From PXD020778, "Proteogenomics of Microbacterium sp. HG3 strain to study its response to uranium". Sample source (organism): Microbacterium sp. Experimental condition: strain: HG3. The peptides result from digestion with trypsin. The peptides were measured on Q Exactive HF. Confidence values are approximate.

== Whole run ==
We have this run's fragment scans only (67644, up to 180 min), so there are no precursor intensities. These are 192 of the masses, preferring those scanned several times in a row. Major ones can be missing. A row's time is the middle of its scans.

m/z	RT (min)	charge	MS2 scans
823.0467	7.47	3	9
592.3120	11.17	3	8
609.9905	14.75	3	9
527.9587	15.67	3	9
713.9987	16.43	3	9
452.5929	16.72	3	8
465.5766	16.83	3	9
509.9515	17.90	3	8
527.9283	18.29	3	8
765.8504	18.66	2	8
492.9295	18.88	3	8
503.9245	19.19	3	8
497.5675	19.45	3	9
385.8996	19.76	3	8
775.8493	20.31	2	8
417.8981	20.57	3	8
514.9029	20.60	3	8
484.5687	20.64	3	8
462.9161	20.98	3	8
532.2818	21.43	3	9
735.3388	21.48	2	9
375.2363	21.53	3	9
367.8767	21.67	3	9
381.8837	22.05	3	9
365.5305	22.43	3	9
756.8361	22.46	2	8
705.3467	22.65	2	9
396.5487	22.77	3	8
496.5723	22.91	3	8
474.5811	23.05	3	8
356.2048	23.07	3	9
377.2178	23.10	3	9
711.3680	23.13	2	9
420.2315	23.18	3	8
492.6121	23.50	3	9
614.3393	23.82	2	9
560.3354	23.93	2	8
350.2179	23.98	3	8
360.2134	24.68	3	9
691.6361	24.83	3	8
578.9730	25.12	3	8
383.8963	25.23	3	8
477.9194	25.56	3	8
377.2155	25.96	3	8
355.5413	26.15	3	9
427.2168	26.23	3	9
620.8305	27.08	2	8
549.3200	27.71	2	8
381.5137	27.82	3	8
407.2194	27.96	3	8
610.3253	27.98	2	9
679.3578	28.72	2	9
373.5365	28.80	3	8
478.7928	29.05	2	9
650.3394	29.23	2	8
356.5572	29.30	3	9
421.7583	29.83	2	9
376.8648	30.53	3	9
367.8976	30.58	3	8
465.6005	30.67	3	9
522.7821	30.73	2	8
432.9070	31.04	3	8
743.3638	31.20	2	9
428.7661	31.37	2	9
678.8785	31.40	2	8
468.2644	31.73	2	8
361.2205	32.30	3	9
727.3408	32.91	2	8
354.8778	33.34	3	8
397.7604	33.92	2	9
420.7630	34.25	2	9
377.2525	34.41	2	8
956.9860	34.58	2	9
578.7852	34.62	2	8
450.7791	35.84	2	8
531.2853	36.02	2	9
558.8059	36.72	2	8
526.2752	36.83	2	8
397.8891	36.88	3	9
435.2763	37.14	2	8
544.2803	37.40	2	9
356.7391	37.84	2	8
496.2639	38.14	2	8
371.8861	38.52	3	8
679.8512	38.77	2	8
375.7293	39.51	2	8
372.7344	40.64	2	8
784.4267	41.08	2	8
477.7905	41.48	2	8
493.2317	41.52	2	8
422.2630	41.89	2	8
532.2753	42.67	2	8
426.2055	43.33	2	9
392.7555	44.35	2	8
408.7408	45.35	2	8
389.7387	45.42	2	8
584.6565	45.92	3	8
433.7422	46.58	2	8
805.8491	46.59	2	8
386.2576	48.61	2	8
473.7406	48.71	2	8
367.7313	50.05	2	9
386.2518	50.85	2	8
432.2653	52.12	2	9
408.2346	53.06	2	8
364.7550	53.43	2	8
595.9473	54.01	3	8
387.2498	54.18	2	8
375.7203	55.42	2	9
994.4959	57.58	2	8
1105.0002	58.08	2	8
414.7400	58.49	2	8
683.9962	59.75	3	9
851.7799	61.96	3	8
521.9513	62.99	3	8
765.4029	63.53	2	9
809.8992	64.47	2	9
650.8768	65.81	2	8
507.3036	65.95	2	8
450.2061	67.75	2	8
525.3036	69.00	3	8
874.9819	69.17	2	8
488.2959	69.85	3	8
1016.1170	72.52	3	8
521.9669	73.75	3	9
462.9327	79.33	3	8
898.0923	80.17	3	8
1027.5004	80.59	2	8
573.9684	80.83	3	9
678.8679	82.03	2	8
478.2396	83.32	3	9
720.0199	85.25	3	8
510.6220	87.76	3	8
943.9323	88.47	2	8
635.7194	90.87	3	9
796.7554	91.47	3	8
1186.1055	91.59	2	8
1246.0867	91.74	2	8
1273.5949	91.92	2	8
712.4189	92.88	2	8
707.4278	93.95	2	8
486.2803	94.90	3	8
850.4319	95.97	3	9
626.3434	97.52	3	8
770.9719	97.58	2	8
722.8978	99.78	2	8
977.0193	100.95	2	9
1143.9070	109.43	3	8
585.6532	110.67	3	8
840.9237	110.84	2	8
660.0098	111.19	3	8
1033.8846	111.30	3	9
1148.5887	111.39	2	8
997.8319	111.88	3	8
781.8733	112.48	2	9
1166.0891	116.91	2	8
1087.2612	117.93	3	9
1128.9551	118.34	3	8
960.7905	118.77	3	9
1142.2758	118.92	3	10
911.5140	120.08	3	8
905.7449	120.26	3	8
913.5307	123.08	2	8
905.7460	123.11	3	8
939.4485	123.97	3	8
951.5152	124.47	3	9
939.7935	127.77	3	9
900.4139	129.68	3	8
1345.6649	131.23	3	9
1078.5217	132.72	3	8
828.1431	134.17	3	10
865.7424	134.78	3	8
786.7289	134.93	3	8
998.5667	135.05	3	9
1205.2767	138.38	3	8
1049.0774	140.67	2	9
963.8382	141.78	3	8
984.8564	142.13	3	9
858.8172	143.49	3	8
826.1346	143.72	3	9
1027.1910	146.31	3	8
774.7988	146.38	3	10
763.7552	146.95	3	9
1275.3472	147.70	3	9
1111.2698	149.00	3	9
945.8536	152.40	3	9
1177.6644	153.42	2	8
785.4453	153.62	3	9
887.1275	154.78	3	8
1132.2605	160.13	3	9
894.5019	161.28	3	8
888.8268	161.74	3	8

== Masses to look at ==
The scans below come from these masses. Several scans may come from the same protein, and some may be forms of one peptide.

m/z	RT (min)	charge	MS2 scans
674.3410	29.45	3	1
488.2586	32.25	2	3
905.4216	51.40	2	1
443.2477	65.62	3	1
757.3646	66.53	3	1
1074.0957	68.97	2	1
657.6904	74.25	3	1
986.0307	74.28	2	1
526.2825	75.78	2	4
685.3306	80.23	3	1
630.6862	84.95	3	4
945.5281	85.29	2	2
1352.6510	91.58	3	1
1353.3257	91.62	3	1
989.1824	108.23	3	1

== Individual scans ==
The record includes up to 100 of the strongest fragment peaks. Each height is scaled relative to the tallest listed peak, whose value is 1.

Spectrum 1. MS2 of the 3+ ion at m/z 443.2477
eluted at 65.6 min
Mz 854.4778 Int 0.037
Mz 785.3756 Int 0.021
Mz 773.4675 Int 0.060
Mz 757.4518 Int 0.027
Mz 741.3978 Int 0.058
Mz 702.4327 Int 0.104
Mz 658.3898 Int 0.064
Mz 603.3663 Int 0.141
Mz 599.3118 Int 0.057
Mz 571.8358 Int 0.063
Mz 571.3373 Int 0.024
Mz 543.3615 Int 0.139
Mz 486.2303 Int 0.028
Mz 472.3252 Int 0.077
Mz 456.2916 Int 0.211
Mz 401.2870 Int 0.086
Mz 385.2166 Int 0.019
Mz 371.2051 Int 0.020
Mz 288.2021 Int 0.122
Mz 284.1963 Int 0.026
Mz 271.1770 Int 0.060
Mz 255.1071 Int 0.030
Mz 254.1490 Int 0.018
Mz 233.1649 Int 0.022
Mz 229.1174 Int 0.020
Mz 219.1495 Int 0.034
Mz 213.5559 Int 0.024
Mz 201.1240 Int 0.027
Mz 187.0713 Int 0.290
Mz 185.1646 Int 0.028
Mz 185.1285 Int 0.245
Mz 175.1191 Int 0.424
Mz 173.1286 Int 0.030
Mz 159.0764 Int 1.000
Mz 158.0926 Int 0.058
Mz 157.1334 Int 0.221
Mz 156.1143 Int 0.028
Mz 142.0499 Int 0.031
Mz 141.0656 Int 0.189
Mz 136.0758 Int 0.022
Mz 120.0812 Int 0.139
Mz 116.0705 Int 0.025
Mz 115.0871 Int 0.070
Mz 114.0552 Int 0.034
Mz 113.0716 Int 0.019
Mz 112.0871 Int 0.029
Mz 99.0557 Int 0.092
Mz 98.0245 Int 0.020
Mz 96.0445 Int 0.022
Peptide: DALDRVDAALLR 99%
Peak identities: 175.1191 = y1; 288.2021 = y2; 401.2870 = y3; 472.3252 = y4; 543.3615 = y5; 658.3898 = y6; 757.4518 = y7; 571.3373 = y10 2+; 187.0713 = b2; 785.3756 = b7; 158.0926 = y1-NH3; 271.1770 = y2-NH3; 159.0764 = a2; 201.1240 = internal LD-CO; 229.1174 = internal LD; 371.2051 = internal DRV; 385.2166 = internal LDR; 486.2303 = internal DRVD; 112.0871 = Imm-R-NH3
Probable co-eluting peptide: LAVFPLAR, 2+, precursor 443.78. Ions: 185.1285 = b2; 284.1963 = b3; 456.2916 = y4; 702.4327 = y6; 773.4675 = y7

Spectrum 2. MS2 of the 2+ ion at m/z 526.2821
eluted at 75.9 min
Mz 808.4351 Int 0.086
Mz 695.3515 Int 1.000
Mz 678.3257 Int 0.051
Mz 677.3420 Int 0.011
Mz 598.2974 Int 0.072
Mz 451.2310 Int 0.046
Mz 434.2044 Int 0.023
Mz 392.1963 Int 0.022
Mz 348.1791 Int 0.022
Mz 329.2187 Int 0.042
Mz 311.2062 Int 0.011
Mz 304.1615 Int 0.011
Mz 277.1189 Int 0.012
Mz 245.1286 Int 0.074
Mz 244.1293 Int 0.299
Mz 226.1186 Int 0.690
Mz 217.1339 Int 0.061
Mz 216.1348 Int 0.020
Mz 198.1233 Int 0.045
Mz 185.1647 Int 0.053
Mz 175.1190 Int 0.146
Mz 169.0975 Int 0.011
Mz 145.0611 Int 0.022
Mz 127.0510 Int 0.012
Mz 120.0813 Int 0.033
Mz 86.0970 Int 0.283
Peptide: GSVIPFFER 99%
Peak identities: 175.1190 = y1; 304.1615 = y2; 451.2310 = y3; 598.2974 = y4; 695.3515 = y5; 348.1791 = y5 2+; 808.4351 = y6; 145.0611 = b2; 244.1293 = b3; 434.2044 = y3-NH3; 677.3420 = y5-H2O; 678.3257 = y5-NH3; 127.0510 = b2-H2O; 226.1186 = b3-H2O; 216.1348 = a3; 217.1339 = internal PF-CO; 245.1286 = internal PF; 277.1189 = internal FE; 392.1963 = internal PFF; 86.0970 = Imm-L/I; 120.0813 = Imm-F

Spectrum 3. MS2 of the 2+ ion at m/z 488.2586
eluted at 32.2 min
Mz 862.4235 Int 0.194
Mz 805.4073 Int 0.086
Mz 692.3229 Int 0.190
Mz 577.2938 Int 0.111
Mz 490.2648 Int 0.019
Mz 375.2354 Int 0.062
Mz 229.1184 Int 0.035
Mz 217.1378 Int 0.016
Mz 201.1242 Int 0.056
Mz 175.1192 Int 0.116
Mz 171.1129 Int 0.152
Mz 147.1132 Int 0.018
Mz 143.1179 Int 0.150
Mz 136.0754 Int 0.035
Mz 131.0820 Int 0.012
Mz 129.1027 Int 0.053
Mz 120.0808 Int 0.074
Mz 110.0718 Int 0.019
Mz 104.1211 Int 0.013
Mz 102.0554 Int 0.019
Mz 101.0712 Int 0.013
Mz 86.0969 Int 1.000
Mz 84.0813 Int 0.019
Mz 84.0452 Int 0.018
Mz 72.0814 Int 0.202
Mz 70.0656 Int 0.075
Peptide: LGLDSDTVR 99%
Peak identities: 175.1192 = y1; 375.2354 = y3; 490.2648 = y4; 577.2938 = y5; 692.3229 = y6; 805.4073 = y7; 862.4235 = y8; 171.1129 = b2; 143.1179 = a2; 201.1242 = internal TV; 229.1184 = internal LD; 72.0814 = Imm-V; 86.0969 = Imm-L/I

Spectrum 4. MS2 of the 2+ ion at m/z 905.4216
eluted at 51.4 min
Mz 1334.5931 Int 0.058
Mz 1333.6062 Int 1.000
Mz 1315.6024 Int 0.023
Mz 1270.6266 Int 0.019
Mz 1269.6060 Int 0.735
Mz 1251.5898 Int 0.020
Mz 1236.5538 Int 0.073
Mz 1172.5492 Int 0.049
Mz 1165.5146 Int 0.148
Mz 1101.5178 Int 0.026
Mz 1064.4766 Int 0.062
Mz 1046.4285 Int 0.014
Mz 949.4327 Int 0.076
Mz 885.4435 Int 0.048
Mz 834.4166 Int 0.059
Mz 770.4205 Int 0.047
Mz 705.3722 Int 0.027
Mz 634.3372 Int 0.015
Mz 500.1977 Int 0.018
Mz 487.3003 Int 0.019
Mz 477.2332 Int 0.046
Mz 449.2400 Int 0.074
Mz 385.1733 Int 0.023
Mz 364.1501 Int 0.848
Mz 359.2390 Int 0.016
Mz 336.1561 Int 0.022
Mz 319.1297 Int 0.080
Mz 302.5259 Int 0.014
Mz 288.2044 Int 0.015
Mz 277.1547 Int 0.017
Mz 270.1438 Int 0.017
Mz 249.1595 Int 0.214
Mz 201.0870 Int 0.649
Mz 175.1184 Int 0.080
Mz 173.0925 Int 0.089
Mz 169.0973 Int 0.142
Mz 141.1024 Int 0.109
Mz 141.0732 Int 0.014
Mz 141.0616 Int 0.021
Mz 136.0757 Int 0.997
Peptide: AEYIPATDDEAM(+15.99)QALR 99%
From: Tryptophan synthase beta chain (trpB, A0AAJ5VEG7, Microbacterium maritypicum)
Peak identities: 175.1184 = y1; 288.2044 = y2; 359.2390 = y3; 487.3003 = y4; 634.3372 = y5; 705.3722 = y6; 834.4166 = y7; 949.4327 = y8; 1064.4766 = y9; 1165.5146 = y10; 1236.5538 = y11; 1333.6062 = y12; 201.0870 = b2; 364.1501 = b3; 477.2332 = b4; 770.4205 = y7-CH4SO; 885.4435 = y8-CH4SO; 1101.5178 = y10-CH4SO; 1172.5492 = y11-CH4SO; 1269.6060 = y12-CH4SO; 1315.6024 = y12-H2O; 173.0925 = a2; 336.1561 = a3; 449.2400 = a4; 141.1024 = internal PA-CO; 169.0973 = internal PA; 249.1595 = internal YI-CO; 270.1438 = internal PAT; 277.1547 = internal YI; 385.1733 = internal PATD; 500.1977 = internal PATDD; 136.0757 = Imm-Y

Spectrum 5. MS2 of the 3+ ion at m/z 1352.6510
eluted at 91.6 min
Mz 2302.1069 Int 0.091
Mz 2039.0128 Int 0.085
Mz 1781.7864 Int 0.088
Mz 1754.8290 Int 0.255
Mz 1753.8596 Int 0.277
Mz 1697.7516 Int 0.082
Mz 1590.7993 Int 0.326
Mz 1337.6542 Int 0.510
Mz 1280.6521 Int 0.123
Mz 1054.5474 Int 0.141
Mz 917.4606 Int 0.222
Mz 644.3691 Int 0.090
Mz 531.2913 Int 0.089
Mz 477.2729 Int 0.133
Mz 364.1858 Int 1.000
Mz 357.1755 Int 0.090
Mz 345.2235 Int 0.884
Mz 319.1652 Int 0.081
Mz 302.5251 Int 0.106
Peptide: TYVLQDADGQTIESHSISAGLDYPGVGPEHSWLADIGR isolated at M+1 75%; else TYVLQDADGQ(+0.98)TIESHSISAGLDYPGVGPEHSWLADIGR 5%; else TYVLQ(+0.98)DADGQTIESHSISAGLDYPGVGPEHSWLADIGR 5%
From: Tryptophan synthase beta chain (trpB, A0AAJ5VEG7, Microbacterium maritypicum)
Peak identities (first sequence): 345.2235 = y3; 531.2913 = y5; 644.3691 = y6; 1054.5474 = y9; 1280.6521 = y11; 1337.6542 = y12; 1590.7993 = y15; 1753.8596 = y16; 2039.0128 = y19; 364.1858 = b3; 477.2729 = b4; 2302.1069 = b22; 1697.7516 = b32-NH3 2+; 357.1755 = internal LQD

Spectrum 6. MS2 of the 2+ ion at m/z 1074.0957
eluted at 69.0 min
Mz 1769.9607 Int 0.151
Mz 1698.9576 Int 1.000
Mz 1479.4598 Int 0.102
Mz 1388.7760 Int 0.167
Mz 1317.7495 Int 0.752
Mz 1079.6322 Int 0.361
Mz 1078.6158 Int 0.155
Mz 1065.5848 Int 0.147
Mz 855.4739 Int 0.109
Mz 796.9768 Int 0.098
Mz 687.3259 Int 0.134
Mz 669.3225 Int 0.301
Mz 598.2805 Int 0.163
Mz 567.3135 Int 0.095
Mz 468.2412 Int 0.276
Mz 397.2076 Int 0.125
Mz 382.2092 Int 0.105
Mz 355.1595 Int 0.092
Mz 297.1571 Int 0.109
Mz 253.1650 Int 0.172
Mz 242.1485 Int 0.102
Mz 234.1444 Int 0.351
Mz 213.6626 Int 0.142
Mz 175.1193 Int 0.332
Peptide: not identified

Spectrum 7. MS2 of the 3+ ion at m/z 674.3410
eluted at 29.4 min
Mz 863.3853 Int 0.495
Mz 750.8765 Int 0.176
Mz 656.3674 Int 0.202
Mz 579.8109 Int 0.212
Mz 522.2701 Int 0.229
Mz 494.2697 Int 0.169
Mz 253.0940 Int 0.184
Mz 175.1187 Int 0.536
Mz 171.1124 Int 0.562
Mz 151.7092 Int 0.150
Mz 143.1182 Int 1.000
Peptide: GIVDHPEDVRINESTSPR 60%; else anything else 40%
From: RNA-binding protein (NMQ05_09680, A0ACD4B1L2, Microbacterium maritypicum), if the peptide is right
Peak identities: 175.1187 = y1; 579.8109 = y10 2+; 171.1124 = b2; 522.2701 = b5; 863.3853 = b8; 143.1182 = a2; 494.2697 = a5; 253.0940 = internal DH

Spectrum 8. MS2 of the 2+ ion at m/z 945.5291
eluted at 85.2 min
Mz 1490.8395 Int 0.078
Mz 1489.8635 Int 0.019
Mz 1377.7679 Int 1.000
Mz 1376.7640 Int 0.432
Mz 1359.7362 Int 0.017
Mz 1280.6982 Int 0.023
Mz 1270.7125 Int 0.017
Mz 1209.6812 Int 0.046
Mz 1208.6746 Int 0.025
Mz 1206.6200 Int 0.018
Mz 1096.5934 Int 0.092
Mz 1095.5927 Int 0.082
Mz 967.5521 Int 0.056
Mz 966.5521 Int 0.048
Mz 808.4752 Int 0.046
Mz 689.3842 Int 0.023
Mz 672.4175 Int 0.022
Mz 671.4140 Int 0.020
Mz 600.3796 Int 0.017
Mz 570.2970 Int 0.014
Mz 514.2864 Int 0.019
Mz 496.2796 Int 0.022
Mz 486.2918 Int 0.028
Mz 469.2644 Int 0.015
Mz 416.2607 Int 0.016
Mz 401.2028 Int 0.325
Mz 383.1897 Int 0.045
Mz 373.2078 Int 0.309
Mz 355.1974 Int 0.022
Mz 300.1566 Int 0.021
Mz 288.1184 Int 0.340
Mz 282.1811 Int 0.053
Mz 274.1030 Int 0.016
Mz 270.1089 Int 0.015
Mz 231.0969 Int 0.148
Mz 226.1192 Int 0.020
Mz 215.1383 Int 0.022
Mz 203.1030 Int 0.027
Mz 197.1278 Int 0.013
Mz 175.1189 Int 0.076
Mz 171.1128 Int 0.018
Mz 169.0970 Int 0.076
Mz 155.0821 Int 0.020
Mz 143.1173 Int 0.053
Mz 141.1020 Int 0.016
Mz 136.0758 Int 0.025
Peptide: TEGIIPAIESAHALAGALR 99%
From: Tryptophan synthase beta chain (trpB, A0AAJ5VEG7, Microbacterium maritypicum)
Peak identities: 175.1189 = y1; 416.2607 = y4; 600.3796 = y6; 671.4140 = y7; 808.4752 = y8; 966.5521 = y10; 1095.5927 = y11; 1208.6746 = y12; 1376.7640 = y14; 231.0969 = b2; 288.1184 = b3; 401.2028 = b4; 514.2864 = b5; 1359.7362 = y14-NH3; 270.1089 = b3-H2O; 383.1897 = b4-H2O; 496.2796 = b5-H2O; 203.1030 = a2; 373.2078 = a4; 486.2918 = a5; 141.1020 = internal PA-CO; 143.1173 = internal GI-CO; 169.0970 = internal PA; 171.1128 = internal GI; 282.1811 = internal IPA; 300.1566 = internal EGI; 967.5521 = y10 M+1; 1096.5934 = y11 M+1

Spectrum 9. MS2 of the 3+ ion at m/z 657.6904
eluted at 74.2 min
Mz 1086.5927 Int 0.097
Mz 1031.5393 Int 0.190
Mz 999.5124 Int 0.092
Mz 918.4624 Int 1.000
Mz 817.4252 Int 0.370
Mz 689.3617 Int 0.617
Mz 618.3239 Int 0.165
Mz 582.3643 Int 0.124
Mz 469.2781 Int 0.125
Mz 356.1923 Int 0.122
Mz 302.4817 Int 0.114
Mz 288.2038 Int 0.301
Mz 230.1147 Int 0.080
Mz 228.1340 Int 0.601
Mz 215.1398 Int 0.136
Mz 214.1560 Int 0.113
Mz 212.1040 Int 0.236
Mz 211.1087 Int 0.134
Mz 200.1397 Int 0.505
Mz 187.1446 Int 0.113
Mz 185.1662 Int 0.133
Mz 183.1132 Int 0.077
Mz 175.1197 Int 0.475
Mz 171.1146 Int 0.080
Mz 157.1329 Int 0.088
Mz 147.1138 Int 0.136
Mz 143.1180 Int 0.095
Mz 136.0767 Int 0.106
Peptide: VQQLLEQTLTQANSEIR 99%
Peak identities: 175.1197 = y1; 288.2038 = y2; 618.3239 = y5; 689.3617 = y6; 817.4252 = y7; 918.4624 = y8; 1031.5393 = y9; 228.1340 = b2; 356.1923 = b3; 469.2781 = b4; 582.3643 = b5; 211.1087 = b2-NH3; 200.1397 = a2; 187.1446 = internal TL-CO; 212.1040 = internal QT-H2O; 215.1398 = internal TL; 230.1147 = internal QT

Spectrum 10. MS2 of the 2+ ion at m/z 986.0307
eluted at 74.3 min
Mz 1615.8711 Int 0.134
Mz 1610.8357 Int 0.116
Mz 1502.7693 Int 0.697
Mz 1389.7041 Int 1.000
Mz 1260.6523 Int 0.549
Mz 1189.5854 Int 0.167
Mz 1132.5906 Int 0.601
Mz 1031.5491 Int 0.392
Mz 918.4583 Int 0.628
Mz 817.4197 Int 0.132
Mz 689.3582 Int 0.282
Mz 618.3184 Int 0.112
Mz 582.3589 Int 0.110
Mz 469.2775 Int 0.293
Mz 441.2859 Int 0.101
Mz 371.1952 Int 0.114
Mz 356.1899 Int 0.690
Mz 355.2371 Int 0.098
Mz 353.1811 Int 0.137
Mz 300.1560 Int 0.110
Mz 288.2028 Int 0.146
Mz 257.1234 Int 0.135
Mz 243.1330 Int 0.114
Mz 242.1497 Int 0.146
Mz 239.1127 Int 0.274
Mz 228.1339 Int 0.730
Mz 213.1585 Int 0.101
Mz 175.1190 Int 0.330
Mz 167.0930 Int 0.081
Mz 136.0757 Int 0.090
The same neutral mass as scan 9, in a different charge state and at about the same time. Shared peaks include scan 9's b5, y1, y2, y5, y6, y7, y8 and y9.
Peptide: VQQLLEQTLTQANSEIR 99%
Peak identities: 175.1190 = y1; 288.2028 = y2; 618.3184 = y5; 689.3582 = y6; 817.4197 = y7; 918.4583 = y8; 1031.5491 = y9; 1132.5906 = y10; 1260.6523 = y11; 1389.7041 = y12; 1502.7693 = y13; 1615.8711 = y14; 228.1339 = b2; 356.1899 = b3; 469.2775 = b4; 582.3589 = b5; 242.1497 = internal QL; 243.1330 = internal LE; 257.1234 = internal QQ; 353.1811 = internal LEQ-H2O; 371.1952 = internal LEQ

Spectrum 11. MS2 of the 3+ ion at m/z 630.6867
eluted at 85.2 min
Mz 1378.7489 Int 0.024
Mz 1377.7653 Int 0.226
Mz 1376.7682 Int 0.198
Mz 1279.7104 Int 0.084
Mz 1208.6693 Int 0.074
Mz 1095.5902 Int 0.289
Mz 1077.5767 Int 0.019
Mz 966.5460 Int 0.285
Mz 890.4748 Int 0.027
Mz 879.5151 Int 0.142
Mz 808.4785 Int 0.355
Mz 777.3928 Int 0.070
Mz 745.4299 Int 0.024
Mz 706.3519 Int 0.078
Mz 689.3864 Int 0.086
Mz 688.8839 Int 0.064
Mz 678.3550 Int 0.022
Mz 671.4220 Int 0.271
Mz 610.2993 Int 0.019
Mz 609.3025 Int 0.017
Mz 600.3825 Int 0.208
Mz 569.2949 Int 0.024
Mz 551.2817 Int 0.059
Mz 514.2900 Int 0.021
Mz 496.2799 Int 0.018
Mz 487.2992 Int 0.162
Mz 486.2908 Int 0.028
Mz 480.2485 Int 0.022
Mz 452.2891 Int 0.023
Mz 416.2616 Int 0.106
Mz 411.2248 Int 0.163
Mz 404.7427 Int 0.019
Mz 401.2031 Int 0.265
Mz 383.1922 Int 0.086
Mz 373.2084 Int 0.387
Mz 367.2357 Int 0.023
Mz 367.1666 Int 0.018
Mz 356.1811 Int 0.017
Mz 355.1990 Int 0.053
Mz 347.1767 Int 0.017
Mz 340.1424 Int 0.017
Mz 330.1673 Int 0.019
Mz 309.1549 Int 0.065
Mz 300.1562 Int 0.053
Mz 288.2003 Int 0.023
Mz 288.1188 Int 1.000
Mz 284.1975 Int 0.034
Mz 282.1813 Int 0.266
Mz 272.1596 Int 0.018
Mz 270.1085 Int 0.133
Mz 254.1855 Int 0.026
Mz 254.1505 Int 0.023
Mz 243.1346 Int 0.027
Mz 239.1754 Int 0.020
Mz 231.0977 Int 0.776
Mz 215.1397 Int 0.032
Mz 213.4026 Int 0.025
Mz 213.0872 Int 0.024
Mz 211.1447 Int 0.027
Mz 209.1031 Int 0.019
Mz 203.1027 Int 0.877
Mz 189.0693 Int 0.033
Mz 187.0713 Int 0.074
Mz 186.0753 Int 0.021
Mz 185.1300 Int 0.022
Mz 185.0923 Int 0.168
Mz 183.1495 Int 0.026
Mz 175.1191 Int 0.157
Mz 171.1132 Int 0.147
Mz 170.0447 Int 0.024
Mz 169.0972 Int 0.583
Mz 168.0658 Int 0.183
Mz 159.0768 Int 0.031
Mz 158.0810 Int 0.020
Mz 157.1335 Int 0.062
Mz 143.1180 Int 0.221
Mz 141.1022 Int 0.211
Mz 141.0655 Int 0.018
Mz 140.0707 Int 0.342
Same neutral mass as scan 8, in a different charge state and at about the same time. Recurring here: that scan's y4, y6, y7, y8, y10, y11, y12 and y14.
Peptide: TEGIIPAIESAHALAGALR 99%
From: Tryptophan synthase beta chain (trpB, A0AAJ5VEG7, Microbacterium maritypicum)
Peak identities: 175.1191 = y1; 288.2003 = y2; 416.2616 = y4; 487.2992 = y5; 600.3825 = y6; 671.4220 = y7; 808.4785 = y8; 404.7427 = y8 2+; 879.5151 = y9; 966.5460 = y10; 1095.5902 = y11; 1208.6693 = y12; 1279.7104 = y13; 1376.7682 = y14; 688.8839 = y14 2+; 745.4299 = y15 2+; 231.0977 = b2; 288.1188 = b3; 401.2031 = b4; 514.2900 = b5; 1077.5767 = y11-H2O; 213.0872 = b2-H2O; 270.1085 = b3-H2O; 383.1922 = b4-H2O; 496.2799 = b5-H2O; 203.1027 = a2; 373.2084 = a4; 486.2908 = a5; 141.0655 = internal SA-H2O; 141.1022 = internal PA-CO; 143.1180 = internal GI-CO; 157.1335 = internal AI-CO; 159.0768 = internal SA; 169.0972 = internal PA; 171.1132 = internal GI; 183.1495 = internal IP-CO; 185.1300 = internal AI; 187.0713 = internal EG; 209.1031 = internal AH; 211.1447 = internal IP; 215.1397 = internal IE-CO; 243.1346 = internal IE; 282.1813 = internal IPA; 284.1975 = internal GII; 300.1562 = internal EGI; 330.1673 = internal IES; 411.2248 = internal PAIE; 569.2949 = internal PAIESA; 689.3864 = y14 2+ M+1; 1377.7653 = y14 M+1

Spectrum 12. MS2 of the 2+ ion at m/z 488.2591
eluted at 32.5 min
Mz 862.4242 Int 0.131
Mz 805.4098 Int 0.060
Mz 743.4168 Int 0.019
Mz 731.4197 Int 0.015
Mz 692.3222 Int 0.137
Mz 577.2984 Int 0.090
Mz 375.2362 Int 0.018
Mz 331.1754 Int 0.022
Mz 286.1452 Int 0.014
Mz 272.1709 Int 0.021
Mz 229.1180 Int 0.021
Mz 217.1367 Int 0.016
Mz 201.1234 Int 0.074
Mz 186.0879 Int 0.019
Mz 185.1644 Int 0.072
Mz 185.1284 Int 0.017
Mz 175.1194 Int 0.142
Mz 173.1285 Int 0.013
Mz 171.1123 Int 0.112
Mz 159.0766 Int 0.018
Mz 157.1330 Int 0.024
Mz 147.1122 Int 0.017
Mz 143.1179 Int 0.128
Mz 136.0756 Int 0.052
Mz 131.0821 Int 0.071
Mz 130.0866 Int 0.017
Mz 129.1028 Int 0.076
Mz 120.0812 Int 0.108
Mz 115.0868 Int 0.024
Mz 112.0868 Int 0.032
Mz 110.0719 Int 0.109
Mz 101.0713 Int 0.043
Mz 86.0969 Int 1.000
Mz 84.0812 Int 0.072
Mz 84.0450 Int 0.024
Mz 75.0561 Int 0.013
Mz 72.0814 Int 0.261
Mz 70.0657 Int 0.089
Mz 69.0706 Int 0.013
The same precursor as scan 3 and at about the same time. Shared peaks include that scan's b2, y1, y3, y5, y6, y7 and y8.
Peptide: LGLDSDTVR 99%
Peak identities: 175.1194 = y1; 375.2362 = y3; 577.2984 = y5; 692.3222 = y6; 805.4098 = y7; 862.4242 = y8; 171.1123 = b2; 143.1179 = a2; 173.1285 = internal TV-CO; 201.1234 = internal TV; 229.1180 = internal LD; 72.0814 = Imm-V; 86.0969 = Imm-L/I; 112.0868 = Imm-R-NH3

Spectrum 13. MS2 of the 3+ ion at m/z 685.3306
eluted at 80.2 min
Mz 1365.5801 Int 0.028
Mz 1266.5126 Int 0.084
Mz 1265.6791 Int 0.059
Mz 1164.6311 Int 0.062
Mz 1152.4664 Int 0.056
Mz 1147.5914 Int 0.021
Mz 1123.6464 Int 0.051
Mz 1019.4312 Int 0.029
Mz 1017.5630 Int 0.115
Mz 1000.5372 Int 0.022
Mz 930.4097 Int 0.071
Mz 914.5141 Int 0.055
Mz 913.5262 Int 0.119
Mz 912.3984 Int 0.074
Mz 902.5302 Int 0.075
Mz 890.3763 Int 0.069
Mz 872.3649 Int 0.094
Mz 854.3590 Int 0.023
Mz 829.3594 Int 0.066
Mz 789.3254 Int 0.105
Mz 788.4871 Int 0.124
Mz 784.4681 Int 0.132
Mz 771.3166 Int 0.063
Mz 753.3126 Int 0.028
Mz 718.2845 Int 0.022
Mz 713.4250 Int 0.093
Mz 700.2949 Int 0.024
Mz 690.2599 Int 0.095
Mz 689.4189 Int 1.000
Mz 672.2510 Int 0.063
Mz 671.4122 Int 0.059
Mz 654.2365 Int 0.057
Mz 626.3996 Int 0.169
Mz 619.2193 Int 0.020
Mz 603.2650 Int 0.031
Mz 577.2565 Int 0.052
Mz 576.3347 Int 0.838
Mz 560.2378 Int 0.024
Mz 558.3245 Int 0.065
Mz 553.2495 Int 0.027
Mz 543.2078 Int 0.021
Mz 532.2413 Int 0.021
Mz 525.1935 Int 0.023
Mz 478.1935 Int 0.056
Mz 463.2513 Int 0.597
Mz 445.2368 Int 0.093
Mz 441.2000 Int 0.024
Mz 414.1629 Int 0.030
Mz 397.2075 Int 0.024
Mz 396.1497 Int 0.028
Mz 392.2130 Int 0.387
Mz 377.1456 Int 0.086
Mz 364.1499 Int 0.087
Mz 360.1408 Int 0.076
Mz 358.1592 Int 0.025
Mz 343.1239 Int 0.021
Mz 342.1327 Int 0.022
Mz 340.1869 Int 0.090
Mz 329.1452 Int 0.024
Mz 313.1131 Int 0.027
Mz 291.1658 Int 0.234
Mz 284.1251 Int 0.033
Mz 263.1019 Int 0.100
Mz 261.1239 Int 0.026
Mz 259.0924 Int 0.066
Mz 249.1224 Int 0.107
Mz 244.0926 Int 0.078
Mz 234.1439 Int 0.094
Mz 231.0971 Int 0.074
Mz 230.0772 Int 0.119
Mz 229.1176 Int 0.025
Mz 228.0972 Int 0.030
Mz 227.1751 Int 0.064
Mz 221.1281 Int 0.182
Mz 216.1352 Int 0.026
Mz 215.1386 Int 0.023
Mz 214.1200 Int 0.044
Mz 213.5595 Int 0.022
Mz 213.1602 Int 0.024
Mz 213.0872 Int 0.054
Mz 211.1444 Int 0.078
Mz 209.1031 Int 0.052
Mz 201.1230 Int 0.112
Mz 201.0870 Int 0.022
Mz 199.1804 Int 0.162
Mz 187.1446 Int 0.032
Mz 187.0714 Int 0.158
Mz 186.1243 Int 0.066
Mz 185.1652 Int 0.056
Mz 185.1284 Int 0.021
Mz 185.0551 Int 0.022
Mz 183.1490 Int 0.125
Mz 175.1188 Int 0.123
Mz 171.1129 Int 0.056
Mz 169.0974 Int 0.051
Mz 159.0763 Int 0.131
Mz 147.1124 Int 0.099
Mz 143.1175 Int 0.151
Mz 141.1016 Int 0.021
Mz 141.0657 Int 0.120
Peptide: ADGSTEEVTFDNVIIATGSK 90%
Peak identities: 147.1124 = y1; 234.1439 = y2; 291.1658 = y3; 392.2130 = y4; 463.2513 = y5; 576.3347 = y6; 689.4189 = y7; 788.4871 = y8; 902.5302 = y9; 1017.5630 = y10; 1164.6311 = y11; 1265.6791 = y12; 187.0714 = b2; 244.0926 = b3; 690.2599 = b7; 789.3254 = b8; 890.3763 = b9; 1152.4664 = b11; 1266.5126 = b12; 1365.5801 = b13; 216.1352 = y2-H2O; 445.2368 = y5-H2O; 558.3245 = y6-H2O; 671.4122 = y7-H2O; 1000.5372 = y10-NH3; 1147.5914 = y11-NH3; 313.1131 = b4-H2O; 414.1629 = b5-H2O; 543.2078 = b6-H2O; 672.2510 = b7-H2O; 771.3166 = b8-H2O; 872.3649 = b9-H2O; 1019.4312 = b10-H2O; 159.0763 = a2; 185.1284 = internal IA; 185.1652 = internal VI-CO; 186.1243 = internal NV-CO; 199.1804 = internal II-CO; 201.1230 = internal VT; 213.0872 = internal TE-H2O; 213.1602 = internal VI; 214.1200 = internal NV; 221.1281 = internal TF-CO; 227.1751 = internal II; 229.1176 = internal EV; 230.0772 = internal DN; 231.0971 = internal TE; 249.1224 = internal TF; 259.0924 = internal EE; 263.1019 = internal FD; 329.1452 = internal DNV; 358.1592 = internal EEV; 360.1408 = internal TEE; 364.1499 = internal TFD; 377.1456 = internal FDN; 478.1935 = internal TFDN

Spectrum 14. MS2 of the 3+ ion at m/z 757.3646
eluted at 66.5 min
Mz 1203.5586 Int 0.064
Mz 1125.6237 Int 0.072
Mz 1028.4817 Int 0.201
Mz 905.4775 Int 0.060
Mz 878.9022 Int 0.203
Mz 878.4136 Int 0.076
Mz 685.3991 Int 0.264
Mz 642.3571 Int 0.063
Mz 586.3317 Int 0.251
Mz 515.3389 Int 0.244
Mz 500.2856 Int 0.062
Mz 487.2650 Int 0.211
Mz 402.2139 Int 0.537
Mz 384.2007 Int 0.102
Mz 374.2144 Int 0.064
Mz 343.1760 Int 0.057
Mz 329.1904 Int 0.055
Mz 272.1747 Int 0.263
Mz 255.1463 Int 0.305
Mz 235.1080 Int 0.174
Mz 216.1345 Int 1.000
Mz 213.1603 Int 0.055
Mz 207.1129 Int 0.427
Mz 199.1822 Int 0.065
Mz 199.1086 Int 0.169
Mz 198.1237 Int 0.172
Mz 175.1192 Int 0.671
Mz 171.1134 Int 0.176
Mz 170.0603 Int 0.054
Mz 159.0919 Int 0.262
Peptide: SKWIGSDEFWESSTDALRR 90%
Peak identities: 175.1192 = y1; 515.3389 = y4; 905.4775 = y8; 216.1345 = b2; 402.2139 = b3; 198.1237 = b2-H2O; 199.1086 = b2-NH3; 384.2007 = b3-H2O; 374.2144 = a3; 171.1134 = internal IG; 159.0919 = Imm-W

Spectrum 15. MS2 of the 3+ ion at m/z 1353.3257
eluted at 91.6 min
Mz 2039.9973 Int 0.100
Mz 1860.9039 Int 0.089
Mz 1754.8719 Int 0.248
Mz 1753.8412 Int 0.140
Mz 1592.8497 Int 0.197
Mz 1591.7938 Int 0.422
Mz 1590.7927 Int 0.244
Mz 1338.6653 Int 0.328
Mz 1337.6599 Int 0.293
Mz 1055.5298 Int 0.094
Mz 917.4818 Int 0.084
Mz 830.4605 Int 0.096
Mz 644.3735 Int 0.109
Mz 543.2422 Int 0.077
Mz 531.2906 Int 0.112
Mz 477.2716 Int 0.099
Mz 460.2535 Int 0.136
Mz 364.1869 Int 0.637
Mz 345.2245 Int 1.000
Peptide: TYVLQDADGQTIESHSISAGLDYPGVGPEHSWLADIGR isolated at M+3 85%; else anything else 15%
From: Tryptophan synthase beta chain (trpB, A0AAJ5VEG7, Microbacterium maritypicum)
Peak identities: 345.2245 = y3; 460.2535 = y4; 531.2906 = y5; 644.3735 = y6; 830.4605 = y7; 917.4818 = y8; 1337.6599 = y12; 1590.7927 = y15; 1753.8412 = y16; 1055.5298 = y20 2+; 364.1869 = b3; 477.2716 = b4; 1338.6653 = y12 M+1; 1591.7938 = y15 M+1

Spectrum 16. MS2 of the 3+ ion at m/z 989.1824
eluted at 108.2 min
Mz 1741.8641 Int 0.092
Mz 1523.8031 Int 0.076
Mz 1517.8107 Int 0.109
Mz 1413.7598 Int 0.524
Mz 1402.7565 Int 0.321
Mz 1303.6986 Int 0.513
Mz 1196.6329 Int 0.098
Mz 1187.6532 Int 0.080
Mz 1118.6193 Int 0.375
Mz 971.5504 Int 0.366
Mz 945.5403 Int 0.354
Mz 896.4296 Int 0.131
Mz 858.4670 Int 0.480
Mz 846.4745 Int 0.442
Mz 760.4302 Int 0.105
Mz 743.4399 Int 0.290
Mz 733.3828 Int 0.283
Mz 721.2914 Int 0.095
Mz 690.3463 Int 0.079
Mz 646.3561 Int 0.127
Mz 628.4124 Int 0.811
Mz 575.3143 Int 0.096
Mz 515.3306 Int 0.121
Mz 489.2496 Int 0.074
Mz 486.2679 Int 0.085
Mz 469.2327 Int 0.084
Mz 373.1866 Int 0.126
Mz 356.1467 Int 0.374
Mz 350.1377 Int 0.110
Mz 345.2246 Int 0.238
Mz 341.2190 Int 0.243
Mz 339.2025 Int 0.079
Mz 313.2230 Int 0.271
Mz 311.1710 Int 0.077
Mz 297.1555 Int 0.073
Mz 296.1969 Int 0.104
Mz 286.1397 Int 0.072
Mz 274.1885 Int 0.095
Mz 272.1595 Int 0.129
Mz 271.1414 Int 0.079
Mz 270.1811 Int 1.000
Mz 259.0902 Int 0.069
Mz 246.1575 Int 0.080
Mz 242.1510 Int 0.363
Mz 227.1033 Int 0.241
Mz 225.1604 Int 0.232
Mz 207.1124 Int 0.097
Peptide: VGLASFDVQGIHSHDVGQFLDDLGIAVR 99%
Peak identities: 274.1885 = y2; 345.2246 = y3; 515.3306 = y5; 628.4124 = y6; 743.4399 = y7; 858.4670 = y8; 971.5504 = y9; 1118.6193 = y10; 1303.6986 = y12; 1402.7565 = y13; 1517.8107 = y14; 270.1811 = b3; 341.2190 = b4; 575.3143 = b6; 690.3463 = b7; 313.2230 = a4; 242.1510 = internal GLA; 272.1595 = internal LAS; 286.1397 = internal DLG

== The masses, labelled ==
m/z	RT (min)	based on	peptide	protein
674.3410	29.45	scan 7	GIVDHPEDVRINESTSPR (uncertain)	RNA-binding protein (A0ACD4B1L2), if the peptide is right
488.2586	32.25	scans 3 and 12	LGLDSDTVR	-
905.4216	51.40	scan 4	AEYIPATDDEAM(+15.99)QALR	trpB
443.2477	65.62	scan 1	DALDRVDAALLR	-
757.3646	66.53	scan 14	SKWIGSDEFWESSTDALRR	-
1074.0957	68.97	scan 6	no label	-
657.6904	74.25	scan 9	VQQLLEQTLTQANSEIR	-
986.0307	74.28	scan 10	VQQLLEQTLTQANSEIR	-
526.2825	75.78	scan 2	GSVIPFFER	-
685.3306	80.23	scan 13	ADGSTEEVTFDNVIIATGSK	-
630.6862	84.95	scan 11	TEGIIPAIESAHALAGALR	trpB
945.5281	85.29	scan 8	TEGIIPAIESAHALAGALR	trpB
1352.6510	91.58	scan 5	TYVLQDADGQTIESHSISAGLDYPGVGPEHSWLADIGR isolated at M+1 (uncertain)	trpB
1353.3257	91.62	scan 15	TYVLQDADGQTIESHSISAGLDYPGVGPEHSWLADIGR isolated at M+3	trpB
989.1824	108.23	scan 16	VGLASFDVQGIHSHDVGQFLDDLGIAVR	-

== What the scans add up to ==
- Scans 4, 5, 8, 11 and 15: 3 peptides of Tryptophan synthase beta chain (trpB, A0AAJ5VEG7, Microbacterium maritypicum). These scans cover residues 287-340 and 345-363 of its 422 residues.